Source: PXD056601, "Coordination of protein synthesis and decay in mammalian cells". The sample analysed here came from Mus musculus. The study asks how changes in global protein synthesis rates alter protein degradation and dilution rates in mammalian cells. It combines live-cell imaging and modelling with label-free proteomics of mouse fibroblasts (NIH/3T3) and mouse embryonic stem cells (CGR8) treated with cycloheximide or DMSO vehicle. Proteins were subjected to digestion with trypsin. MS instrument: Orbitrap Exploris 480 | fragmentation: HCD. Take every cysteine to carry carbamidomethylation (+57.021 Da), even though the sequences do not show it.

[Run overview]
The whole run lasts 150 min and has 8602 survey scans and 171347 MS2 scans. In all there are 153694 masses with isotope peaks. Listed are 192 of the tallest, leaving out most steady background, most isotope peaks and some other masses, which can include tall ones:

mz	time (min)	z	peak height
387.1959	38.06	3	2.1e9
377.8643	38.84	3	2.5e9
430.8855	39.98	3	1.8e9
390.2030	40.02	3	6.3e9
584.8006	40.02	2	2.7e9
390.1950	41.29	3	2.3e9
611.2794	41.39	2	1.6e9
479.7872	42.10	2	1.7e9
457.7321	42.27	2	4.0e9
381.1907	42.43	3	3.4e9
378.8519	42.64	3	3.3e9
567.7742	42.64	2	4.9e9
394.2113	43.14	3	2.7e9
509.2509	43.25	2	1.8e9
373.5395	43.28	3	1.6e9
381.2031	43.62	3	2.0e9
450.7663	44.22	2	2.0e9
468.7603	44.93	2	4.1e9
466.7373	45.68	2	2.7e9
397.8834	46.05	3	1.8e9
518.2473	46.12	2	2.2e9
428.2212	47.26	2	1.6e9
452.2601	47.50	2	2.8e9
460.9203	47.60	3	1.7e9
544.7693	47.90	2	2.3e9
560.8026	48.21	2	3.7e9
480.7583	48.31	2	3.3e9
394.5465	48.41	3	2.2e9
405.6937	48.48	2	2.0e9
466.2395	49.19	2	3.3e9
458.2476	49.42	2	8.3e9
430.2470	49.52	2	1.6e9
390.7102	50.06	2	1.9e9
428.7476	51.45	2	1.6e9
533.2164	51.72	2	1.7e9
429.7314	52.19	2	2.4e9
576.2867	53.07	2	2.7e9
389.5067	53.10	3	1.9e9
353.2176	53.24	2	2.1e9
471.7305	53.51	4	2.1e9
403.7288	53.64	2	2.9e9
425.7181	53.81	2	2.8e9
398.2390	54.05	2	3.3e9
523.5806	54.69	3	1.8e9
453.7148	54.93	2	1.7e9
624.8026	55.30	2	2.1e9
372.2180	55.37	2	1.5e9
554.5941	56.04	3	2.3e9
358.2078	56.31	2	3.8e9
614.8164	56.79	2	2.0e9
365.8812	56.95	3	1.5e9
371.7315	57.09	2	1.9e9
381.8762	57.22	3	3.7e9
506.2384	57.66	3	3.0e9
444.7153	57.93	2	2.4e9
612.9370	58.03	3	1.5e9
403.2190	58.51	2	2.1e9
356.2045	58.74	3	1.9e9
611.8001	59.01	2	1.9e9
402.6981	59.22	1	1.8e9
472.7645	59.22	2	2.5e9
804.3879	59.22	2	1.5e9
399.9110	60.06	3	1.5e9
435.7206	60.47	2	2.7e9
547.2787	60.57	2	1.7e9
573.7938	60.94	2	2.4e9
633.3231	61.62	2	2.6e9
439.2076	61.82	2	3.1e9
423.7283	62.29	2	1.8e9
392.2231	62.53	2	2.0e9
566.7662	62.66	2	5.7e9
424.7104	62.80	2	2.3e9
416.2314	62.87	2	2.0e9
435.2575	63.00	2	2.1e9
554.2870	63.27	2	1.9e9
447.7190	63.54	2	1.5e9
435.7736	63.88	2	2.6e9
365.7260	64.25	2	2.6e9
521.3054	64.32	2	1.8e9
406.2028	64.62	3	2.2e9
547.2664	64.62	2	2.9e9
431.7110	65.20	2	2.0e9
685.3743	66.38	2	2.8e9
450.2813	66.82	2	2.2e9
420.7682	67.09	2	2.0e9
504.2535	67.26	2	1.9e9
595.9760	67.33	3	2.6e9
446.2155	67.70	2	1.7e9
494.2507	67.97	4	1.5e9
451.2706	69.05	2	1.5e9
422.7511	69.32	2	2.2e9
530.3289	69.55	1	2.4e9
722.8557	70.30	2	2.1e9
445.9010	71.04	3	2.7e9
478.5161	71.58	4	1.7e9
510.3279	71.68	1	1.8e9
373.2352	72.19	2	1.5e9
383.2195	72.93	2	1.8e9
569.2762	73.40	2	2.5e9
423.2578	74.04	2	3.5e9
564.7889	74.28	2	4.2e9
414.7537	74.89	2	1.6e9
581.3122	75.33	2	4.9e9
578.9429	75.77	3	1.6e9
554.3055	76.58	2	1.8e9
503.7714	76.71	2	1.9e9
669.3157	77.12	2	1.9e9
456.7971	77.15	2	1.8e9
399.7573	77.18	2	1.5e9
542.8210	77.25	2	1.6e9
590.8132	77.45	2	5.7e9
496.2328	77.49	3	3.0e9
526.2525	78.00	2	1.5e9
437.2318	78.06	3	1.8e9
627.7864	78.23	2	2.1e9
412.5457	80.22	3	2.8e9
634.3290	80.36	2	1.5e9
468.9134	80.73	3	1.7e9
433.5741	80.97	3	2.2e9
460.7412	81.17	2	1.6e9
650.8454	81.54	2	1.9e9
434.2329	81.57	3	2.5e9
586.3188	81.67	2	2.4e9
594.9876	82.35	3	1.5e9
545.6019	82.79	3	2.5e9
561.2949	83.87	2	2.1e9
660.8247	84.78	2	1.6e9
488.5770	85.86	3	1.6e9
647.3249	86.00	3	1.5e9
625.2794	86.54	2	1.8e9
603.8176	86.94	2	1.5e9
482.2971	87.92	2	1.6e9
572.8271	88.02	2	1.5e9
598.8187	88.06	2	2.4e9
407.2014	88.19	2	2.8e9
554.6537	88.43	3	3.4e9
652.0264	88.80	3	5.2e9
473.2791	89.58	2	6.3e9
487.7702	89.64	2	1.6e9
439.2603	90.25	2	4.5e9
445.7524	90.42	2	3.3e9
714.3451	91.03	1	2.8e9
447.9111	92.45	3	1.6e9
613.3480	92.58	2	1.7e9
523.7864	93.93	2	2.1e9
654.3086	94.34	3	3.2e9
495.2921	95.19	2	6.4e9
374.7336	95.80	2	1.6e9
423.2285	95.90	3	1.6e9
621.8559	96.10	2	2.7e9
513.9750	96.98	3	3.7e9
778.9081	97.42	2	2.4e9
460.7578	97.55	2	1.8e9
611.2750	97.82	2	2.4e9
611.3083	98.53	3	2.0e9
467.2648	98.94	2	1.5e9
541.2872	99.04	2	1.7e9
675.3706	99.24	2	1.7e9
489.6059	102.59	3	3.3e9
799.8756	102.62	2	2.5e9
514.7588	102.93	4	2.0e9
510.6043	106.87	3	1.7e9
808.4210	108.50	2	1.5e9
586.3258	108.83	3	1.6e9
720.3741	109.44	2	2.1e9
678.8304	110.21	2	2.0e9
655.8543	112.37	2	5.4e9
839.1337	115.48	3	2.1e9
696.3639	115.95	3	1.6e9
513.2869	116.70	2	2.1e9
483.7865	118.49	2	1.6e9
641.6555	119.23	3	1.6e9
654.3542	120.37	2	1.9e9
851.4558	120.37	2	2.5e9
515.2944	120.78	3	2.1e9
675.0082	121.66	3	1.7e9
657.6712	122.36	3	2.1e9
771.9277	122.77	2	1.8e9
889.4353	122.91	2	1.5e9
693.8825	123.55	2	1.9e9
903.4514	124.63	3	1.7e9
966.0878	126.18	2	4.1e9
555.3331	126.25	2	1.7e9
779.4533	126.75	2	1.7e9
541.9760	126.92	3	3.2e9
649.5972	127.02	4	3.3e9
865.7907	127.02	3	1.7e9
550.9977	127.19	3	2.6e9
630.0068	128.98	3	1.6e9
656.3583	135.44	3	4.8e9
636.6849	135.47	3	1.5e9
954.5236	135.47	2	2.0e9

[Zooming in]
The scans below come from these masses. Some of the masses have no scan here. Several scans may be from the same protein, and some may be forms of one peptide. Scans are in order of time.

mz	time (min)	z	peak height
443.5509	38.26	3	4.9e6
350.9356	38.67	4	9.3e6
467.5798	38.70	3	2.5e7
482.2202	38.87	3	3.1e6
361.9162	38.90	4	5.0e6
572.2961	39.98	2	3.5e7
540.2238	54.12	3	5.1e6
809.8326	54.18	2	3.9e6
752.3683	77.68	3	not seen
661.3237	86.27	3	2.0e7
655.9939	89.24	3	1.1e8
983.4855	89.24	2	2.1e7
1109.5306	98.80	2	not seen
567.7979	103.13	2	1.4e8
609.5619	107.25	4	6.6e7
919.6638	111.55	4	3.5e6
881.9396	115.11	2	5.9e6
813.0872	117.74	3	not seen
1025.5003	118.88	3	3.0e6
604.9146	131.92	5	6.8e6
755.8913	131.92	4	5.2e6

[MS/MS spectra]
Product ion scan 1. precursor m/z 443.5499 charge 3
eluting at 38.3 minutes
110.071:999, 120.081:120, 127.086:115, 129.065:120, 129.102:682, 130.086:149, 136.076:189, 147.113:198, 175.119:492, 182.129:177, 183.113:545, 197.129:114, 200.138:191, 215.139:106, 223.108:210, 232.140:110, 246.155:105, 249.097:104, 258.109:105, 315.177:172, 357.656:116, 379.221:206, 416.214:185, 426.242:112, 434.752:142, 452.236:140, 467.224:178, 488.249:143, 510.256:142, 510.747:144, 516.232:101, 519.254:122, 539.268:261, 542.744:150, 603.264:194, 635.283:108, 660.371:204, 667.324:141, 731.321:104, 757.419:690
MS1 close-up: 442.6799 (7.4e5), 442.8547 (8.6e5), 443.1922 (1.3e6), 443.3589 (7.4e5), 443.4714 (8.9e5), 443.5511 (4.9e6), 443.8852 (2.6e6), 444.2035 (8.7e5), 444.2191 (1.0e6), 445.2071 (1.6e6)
Proposed peptide: QVQEIQSHM(ox)GR - 99%
Source protein: Golgi SNAP receptor complex member 2 (Gosr2, O35166)
Explained peaks:
110.07: immonium H
175.12: y1
539.27: y5-CH4SO
603.26: y5
200.14: a2
467.22: b4-H2O
315.18: y3-CH4SO
542.74: y9-NH3++
667.32: y6-CH4SO
452.24: y4-CH4SO
357.66: y6-NH3++
232.14: y2
731.32: y6
516.23: y4

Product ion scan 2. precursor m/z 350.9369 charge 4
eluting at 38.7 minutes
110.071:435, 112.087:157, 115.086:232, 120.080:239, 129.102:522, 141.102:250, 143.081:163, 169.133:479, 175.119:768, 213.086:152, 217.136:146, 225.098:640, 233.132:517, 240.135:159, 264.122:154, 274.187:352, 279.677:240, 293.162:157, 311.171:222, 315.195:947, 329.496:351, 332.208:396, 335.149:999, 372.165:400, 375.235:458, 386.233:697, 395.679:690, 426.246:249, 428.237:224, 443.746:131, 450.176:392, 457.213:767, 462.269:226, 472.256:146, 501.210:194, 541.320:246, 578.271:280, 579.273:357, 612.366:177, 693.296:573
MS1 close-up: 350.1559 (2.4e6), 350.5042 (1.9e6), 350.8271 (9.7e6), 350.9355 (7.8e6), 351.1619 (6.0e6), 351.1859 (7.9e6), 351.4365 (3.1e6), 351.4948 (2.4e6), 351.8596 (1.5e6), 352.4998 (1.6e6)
Proposed peptide: EKAEGDAAALNRR - 99%
Source protein: Tropomyosin alpha-4 chain (Tpm4, Q6IRU2)
Explained peaks:
315.20: y5++
175.12: y1
386.23: y7++
541.32: y4-NH3
279.68: y4++
428.24: y3-NH3
311.17: b3-H2O
240.14: b2-H2O
112.09: immonium R-NH3
472.26: y9++
443.75: y8++
Probable co-eluting peptide: SHFESSTVR, 3+, precursor 350.50. Ions: b2 225.10, y2 274.19, b3 372.17, y3 375.24, y4 462.27, b4 501.21

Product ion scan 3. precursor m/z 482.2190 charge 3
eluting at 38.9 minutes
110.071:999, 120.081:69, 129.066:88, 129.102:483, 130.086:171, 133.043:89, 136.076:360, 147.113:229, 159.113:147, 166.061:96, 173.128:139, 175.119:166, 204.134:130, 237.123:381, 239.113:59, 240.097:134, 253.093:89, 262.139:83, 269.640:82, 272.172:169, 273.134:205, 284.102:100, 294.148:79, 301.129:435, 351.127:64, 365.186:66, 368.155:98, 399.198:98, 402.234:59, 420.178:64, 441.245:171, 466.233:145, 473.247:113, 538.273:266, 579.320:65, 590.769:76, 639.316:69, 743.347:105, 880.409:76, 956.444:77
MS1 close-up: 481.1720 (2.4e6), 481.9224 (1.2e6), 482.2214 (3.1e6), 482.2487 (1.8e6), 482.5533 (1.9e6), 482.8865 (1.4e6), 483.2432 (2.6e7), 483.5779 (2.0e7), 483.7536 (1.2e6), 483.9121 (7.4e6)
Proposed peptide: TYHYHCALHDK - 99%
Source protein: PHD finger protein 6 (Phf6, Q9D4J7)
Explained peaks:
110.07: immonium H
129.10: y1-H2O
237.12: a2
136.08: immonium Y
147.11: y1
130.09: y1-NH3
743.35: y6
399.20: y3
133.04: immonium C(cam)
262.14: y2
880.41: y7
590.77: y9++

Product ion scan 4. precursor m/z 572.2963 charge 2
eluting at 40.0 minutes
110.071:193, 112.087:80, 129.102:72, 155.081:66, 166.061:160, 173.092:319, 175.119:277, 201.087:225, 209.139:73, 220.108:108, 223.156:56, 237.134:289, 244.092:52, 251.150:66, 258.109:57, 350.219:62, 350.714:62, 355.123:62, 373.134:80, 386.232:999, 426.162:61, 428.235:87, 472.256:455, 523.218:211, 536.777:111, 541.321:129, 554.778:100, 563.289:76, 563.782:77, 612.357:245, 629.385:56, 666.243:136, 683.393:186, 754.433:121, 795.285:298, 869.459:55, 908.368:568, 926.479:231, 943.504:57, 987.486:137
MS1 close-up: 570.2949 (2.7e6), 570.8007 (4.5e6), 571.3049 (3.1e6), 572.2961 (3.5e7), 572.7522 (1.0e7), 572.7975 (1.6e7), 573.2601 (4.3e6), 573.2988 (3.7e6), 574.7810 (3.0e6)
Against scan 2, the neutral mass is about 257.14 Da lighter. The peaks in common include that scan's y1, y7++ and y9++.
Proposed peptide: AEGDAAALNRR - 99%
Source protein: Tropomyosin alpha-4 chain (Tpm4, Q6IRU2)
Explained peaks:
386.23: y7++
472.26: y9++
173.09: a2
175.12: y1
612.36: y5-NH3
926.48: y9-NH3
201.09: b2
683.39: y6-NH3
541.32: y4-NH3
754.43: y7-NH3
536.78: y10++
428.24: y3-NH3
373.13: b4
112.09: immonium R-NH3
563.78: precursor-NH3++
563.29: precursor-H2O++
350.71: y6++
355.12: b4-H2O
426.16: b5-H2O
258.11: b3
943.50: y9
629.39: y5
869.46: y8-NH3
244.09: GDA internal
Probable co-eluting peptide: VHLEGCCGGR, 2+, precursor 572.75. Ions: b2 237.13, b3 350.22, y6 666.24, y7 795.29, y8 908.37

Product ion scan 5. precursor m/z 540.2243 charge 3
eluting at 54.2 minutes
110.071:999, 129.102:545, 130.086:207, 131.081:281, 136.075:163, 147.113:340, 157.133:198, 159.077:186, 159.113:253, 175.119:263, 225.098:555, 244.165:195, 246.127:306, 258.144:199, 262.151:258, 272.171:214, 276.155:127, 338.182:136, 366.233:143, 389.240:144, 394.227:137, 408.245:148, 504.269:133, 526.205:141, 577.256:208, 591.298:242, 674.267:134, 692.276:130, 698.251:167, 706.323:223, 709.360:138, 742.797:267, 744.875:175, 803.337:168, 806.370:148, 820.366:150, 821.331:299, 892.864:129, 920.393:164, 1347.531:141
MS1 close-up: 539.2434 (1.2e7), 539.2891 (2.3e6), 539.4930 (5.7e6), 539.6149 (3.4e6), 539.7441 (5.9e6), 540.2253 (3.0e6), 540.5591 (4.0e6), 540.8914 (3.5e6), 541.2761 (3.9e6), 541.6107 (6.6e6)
Proposed peptide: SHWDDGTNDSDLEK - 99%
Source protein: Microtubule-associated protein 1A (Map1a, Q9QYR6)
Explained peaks:
110.07: immonium H
225.10: b2
129.10: y1-H2O
147.11: y1
131.08: GT-CO internal
591.30: y5
706.32: y6
130.09: y1-NH3
258.14: y2-H2O
159.08: GT internal
803.34: y7-NH3
698.25: b6
820.37: y7
389.24: y3
526.21: b4
504.27: y4
276.16: y2

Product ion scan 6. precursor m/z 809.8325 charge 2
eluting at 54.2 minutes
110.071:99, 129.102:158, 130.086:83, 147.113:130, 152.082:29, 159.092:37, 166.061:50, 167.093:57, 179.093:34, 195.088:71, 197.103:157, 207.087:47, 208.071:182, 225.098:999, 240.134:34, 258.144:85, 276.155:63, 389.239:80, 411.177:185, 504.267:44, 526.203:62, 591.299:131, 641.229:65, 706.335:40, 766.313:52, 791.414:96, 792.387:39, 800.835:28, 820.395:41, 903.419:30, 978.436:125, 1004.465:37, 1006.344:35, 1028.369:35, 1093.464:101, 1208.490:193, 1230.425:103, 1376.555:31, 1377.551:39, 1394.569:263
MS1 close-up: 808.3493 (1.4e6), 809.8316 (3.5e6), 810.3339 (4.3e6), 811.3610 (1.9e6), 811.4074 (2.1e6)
The same neutral mass as scan 5, in a different charge state and at about the same time. Shared peaks include scan 5's b2, b4, y1, y2, y3, y4 and y5.
Proposed peptide: SHWDDGTNDSDLEK - 99%
Source protein: Microtubule-associated protein 1A (Map1a, Q9QYR6)
Explained peaks:
225.10: b2
1394.57: y12
1208.49: y11
411.18: b3
129.10: y1-H2O
197.10: a2
591.30: y5
147.11: y1
978.44: y9
1230.43: b11
1093.46: y10
110.07: immonium H
258.14: y2-H2O
130.09: y1-NH3
389.24: y3
641.23: b5
276.16: y2
526.20: b4
766.31: y13++
207.09: b2-H2O
504.27: y4
1377.55: y12-NH3
159.09: immonium W
1028.37: b9
1376.56: y12-H2O
800.84: precursor-H2O++

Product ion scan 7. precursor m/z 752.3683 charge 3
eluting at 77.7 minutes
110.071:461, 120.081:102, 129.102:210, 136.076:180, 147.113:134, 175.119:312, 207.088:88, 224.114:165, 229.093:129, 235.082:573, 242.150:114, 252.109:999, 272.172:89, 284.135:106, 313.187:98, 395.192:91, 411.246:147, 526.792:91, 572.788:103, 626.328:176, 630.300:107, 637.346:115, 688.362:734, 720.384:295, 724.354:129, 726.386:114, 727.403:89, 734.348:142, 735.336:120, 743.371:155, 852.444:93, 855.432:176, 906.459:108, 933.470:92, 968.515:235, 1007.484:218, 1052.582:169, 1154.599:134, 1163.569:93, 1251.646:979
Proposed peptide: IQALQQQADDAEDRAQGLQ(deam)R - 50%; or IQALQQQADDAEDRAQ(deam)GLQR - 30%
The site of the modification is ambiguous.
Source protein: Tropomyosin alpha-4 chain (Tpm4, Q6IRU2), if the peptide is right
Explained peaks (top candidate):
175.12: y1
1007.48: y18++
242.15: b2
630.30: y11++
572.79: y10++
313.19: b3

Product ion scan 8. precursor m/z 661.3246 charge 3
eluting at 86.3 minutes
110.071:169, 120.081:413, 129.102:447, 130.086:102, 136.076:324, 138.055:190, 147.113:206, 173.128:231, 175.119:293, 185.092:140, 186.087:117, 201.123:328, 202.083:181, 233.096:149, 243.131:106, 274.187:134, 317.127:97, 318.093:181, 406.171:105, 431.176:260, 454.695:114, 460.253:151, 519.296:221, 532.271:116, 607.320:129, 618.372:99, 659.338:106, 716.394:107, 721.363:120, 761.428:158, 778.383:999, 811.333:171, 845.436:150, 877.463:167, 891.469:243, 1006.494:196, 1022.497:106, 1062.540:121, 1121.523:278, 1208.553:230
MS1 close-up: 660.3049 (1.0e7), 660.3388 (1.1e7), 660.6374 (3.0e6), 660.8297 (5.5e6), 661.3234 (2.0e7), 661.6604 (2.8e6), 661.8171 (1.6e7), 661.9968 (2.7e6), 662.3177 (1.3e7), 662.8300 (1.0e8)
Proposed peptide: AMKDEEKM(ox)EILEMQLK - 45%; or AM(ox)KDEEKMEILEMQLK - 15%
The site of the modification is ambiguous.
Source protein: Tropomyosin alpha-4 chain (Tpm4, Q6IRU2), if the peptide is right
Explained peaks (top candidate):
129.10: y1-H2O
519.30: y4
147.11: y1
761.43: y6
130.09: y1-NH3

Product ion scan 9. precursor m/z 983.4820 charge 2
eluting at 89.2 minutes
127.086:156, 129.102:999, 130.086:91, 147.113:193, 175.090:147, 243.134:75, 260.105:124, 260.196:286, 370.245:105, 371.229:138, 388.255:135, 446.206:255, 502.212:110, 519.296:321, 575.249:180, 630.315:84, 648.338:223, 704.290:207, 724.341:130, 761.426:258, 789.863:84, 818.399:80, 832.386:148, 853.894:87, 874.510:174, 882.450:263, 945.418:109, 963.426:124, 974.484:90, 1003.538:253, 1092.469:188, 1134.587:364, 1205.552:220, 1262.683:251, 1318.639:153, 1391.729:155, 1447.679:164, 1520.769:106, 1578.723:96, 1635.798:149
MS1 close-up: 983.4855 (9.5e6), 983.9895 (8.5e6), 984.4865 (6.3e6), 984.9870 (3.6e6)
Proposed peptide: AMKDEEKMEILEMQLK - 90%
Source protein: Tropomyosin alpha-4 chain (Tpm4, Q6IRU2)
Explained peaks:
129.10: y1-H2O
1134.59: y9
519.30: y4
260.20: y2
882.45: y14++
761.43: y6
446.21: b4
1262.68: y10
648.34: y5
1205.55: b10
704.29: b6
147.11: y1
1092.47: b9
575.25: b5
874.51: y7
1447.68: b12
1391.73: y11
1318.64: b11
1635.80: y13
832.39: b7
175.09: a2
371.23: y3-NH3
388.26: y3
724.34: b12++
963.43: b8
260.11: MQ internal
502.21: KDEE internal
945.42: b8-H2O
1520.77: y12
370.25: y3-H2O
1578.72: b13
130.09: y1-NH3
974.48: precursor-H2O++
853.89: b14++
789.86: b13++
818.40: y13++
243.13: EI internal

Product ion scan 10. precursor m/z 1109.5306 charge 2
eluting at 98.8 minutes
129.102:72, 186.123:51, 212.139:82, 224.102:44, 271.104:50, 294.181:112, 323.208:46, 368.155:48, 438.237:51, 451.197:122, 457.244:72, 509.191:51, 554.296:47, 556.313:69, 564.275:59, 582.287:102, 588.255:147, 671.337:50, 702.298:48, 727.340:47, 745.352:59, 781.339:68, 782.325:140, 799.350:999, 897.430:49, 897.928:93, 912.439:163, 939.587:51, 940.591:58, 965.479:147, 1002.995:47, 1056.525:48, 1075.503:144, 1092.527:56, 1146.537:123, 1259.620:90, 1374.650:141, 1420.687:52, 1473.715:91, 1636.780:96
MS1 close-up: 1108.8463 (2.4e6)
Proposed peptide: GSSGPPVYVDLAYIPNHCSGK - 99%
Source protein: Microtubule-associated protein 1A (Map1a, Q9QYR6)
Explained peaks:
799.35: y7
912.44: y8
588.26: y5
965.48: y17++
1075.50: y9
1374.65: y12
782.33: y7-NH3
1146.54: y10
451.20: y4
294.18: PPV internal
582.29: b7
1636.78: y14
1473.72: y13
1259.62: y11
457.24: PPVY internal
129.10: y1-H2O
556.31: PPVYV internal
781.34: y7-H2O
564.28: b7-H2O
745.35: b8
186.12: y2-H2O
509.19: PNHC internal
671.34: PPVYVD internal
271.10: b4-H2O
702.30: y6
368.16: b5-H2O
554.30: a7
727.34: b8-H2O

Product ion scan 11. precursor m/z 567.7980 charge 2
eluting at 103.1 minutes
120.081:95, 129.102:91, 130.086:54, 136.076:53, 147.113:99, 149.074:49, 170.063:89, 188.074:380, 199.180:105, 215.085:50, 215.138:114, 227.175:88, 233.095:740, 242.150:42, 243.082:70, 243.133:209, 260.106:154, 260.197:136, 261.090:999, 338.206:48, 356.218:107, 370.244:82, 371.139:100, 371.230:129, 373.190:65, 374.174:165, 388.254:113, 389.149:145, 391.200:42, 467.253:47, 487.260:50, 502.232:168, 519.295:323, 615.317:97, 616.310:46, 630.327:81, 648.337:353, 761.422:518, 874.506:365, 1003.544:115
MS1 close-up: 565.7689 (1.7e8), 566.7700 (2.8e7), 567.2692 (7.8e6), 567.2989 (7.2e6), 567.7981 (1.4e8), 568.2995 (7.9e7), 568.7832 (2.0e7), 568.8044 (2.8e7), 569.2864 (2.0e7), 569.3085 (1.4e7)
Relative to scan 9, this peptide measures about 831.37 Da lighter. Shared peaks include that scan's y1, y2, y3, y4, y5, y6 and y7. Moved by the same mass: scan 9's b11 to 487.26 (b4 here).
Proposed peptide: MEILEMQLK - 99%
Source protein: Tropomyosin alpha-4 chain (Tpm4, Q6IRU2)
Explained peaks:
261.09: b2
233.10: a2
761.42: y6
874.51: y7
648.34: y5
519.30: y4
243.13: EI internal
502.23: LEMQ internal
374.17: b3
260.11: MQ internal
389.15: EMQ internal
260.20: y2
371.23: y3-NH3
1003.54: y8
215.14: EI-CO internal
388.25: y3
356.22: EIL internal
199.18: IL-CO internal
371.14: EMQ-H2O internal
147.11: y1
129.10: y1-H2O
227.18: IL internal
370.24: y3-H2O
630.33: y5-H2O
243.08: b2-H2O
373.19: MQL internal
130.09: y1-NH3
487.26: b4
338.21: EIL-H2O internal
242.15: QL internal

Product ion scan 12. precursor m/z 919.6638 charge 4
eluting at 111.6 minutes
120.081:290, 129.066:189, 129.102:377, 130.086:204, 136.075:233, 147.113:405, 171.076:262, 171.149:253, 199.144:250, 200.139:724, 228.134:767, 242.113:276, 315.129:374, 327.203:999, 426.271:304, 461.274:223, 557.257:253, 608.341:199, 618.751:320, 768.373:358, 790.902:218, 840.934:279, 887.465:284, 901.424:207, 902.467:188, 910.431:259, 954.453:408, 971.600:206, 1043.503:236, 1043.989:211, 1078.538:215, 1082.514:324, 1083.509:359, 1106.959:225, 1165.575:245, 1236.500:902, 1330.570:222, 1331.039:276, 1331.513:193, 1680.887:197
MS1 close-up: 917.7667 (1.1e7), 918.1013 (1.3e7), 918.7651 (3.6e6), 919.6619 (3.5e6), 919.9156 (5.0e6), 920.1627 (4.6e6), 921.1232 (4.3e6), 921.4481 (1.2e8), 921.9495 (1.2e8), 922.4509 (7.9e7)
Proposed peptide: NLVVVGQSAFADFDGDGHMDHLLPGCEDKDCQK as its M+1 isotope - 60%
Source protein: T-cell immunomodulatory protein (Itfg1, Q99KW9), if the peptide is right
Explained peaks:
327.20: b3
1236.50: y10
228.13: b2
200.14: a2
147.11: y1
129.10: y1-H2O
618.75: y10++
426.27: b4
120.08: immonium F
130.09: y1-NH3

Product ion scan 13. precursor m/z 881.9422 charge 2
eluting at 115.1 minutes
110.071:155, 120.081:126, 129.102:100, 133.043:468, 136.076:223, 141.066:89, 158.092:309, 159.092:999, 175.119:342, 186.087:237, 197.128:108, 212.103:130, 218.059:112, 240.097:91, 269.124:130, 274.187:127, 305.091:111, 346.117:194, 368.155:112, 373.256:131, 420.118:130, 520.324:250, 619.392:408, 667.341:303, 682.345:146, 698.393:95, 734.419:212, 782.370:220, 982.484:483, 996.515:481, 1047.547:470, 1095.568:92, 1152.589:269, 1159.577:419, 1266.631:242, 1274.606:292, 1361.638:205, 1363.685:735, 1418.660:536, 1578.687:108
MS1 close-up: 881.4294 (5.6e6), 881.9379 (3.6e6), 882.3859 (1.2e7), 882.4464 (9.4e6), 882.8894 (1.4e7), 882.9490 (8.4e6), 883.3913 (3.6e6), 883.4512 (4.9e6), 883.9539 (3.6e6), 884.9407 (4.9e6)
Proposed peptide: SGTGQWVPVLQDFSNK - 60%
Source protein: T-cell immunomodulatory protein (Itfg1, Q99KW9), if the peptide is right
Explained peaks:
159.09: immonium W
1047.55: y9
120.08: immonium F
129.10: y1-H2O
Probable co-eluting peptide: NACGSDYDFDVFVVR, 2+, precursor 882.38. Ions: y1 175.12, b2 186.09, y2 274.19, b3 346.12, y3 373.26, y4 520.32, y5 619.39, y6 734.42, y8 996.52, y9 1159.58, y10 1274.61, y11 1361.64, y12 1418.66, y13 1578.69

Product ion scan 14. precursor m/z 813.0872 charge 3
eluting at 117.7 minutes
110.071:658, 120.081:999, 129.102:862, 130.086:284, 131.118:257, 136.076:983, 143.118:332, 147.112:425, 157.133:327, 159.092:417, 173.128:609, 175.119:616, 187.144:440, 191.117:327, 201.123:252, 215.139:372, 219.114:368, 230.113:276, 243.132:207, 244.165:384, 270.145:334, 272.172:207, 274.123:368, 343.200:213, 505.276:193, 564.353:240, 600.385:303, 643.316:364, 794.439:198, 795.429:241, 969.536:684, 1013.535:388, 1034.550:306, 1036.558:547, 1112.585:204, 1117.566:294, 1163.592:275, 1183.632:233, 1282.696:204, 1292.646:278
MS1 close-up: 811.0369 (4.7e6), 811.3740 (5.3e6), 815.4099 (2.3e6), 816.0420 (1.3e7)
Proposed peptide: unassigned

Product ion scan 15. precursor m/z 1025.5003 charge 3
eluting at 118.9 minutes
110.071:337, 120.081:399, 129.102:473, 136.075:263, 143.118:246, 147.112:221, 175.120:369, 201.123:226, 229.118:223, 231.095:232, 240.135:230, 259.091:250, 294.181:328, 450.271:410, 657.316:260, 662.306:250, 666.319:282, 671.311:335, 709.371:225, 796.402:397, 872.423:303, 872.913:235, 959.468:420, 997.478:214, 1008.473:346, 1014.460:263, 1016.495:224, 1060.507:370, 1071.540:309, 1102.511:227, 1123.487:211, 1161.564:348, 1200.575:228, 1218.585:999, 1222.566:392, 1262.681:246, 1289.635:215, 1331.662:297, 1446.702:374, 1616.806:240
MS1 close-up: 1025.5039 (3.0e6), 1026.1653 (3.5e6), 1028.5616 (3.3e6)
Proposed peptide: not identified

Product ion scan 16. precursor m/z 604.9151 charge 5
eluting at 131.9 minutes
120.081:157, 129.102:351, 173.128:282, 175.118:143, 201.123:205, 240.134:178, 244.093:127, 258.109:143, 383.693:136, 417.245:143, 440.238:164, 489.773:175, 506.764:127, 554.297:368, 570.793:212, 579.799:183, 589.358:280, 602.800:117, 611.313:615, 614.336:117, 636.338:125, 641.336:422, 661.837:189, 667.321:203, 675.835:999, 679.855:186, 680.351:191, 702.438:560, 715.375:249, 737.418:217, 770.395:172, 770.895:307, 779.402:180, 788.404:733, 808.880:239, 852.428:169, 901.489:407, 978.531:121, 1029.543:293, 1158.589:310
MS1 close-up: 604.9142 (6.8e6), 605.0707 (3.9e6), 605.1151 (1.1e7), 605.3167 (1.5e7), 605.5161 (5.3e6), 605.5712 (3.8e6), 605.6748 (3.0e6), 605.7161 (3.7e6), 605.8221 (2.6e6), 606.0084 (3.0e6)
Proposed peptide: ADKQSVHLVENEIQASIEQIFSHLER - 99%
Source protein: Golgi SNAP receptor complex member 2 (Gosr2, O35166)
Explained peaks:
675.84: b12++
788.40: y6
611.31: b11++
641.34: y5
901.49: y7
554.30: y4
1158.59: y9
770.90: y13-NH3++
1029.54: y8
173.13: SI-CO internal
715.38: y12++
570.79: y9-H2O++
201.12: SI internal
667.32: b12-NH3++
680.35: y11++ isotope
679.86: y11++
579.80: y9++
779.40: y13++
489.77: b9++
770.40: y6-H2O
440.24: b8++
120.08: immonium F
258.11: EQ internal
417.25: y3
175.12: y1
383.69: b7++
506.76: y8-NH3++
244.09: EN internal
636.34: y10++
978.53: b9
602.80: b11-NH3++

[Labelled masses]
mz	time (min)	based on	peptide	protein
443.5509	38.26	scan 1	QVQEIQSHM(ox)GR	Gosr2
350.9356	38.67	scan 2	EKAEGDAAALNRR	Tpm4
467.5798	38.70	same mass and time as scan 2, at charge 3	EKAEGDAAALNRR	Tpm4
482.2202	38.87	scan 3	TYHYHCALHDK	Phf6
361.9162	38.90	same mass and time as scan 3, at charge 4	TYHYHCALHDK	Phf6
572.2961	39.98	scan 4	AEGDAAALNRR	Tpm4
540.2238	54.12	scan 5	SHWDDGTNDSDLEK	Map1a
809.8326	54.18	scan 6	SHWDDGTNDSDLEK	Map1a
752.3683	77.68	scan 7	IQALQQQADDAEDRAQGLQ(deam)R (uncertain)	Tpm4, if the peptide is right
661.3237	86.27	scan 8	AMKDEEKM(ox)EILEMQLK (only a guess)	Tpm4, if the peptide is right
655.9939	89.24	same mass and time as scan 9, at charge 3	AMKDEEKMEILEMQLK	Tpm4
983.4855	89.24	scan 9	AMKDEEKMEILEMQLK	Tpm4
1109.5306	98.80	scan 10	GSSGPPVYVDLAYIPNHCSGK	Map1a
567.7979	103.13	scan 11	MEILEMQLK	Tpm4
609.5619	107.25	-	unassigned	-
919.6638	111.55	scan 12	NLVVVGQSAFADFDGDGHMDHLLPGCEDKDCQK as its M+1 isotope (uncertain)	Itfg1, if the peptide is right
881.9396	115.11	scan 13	SGTGQWVPVLQDFSNK (uncertain)	Itfg1, if the peptide is right
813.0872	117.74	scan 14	unassigned	-
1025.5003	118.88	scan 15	unassigned	-
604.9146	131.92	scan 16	ADKQSVHLVENEIQASIEQIFSHLER	Gosr2
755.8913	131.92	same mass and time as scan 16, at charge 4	ADKQSVHLVENEIQASIEQIFSHLER	Gosr2

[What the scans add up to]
- Scans 1 and 16: 2 peptides of Golgi SNAP receptor complex member 2 (Gosr2, O35166). These scans cover residues 11-21 and 25-50 of its 212 residues.
- Scans 2, 4, 9 and 11: 4 peptides of Tropomyosin alpha-4 chain (Tpm4, Q6IRU2). These scans cover residues 43-55 and 98-113 of its 248 residues. Scans 7 and 8 may belong here too.
- Scans 5, 6 and 10: 2 peptides of Microtubule-associated protein 1A (Map1a, Q9QYR6). These scans cover residues 2073-2086 and 2658-2678 of its 2776 residues.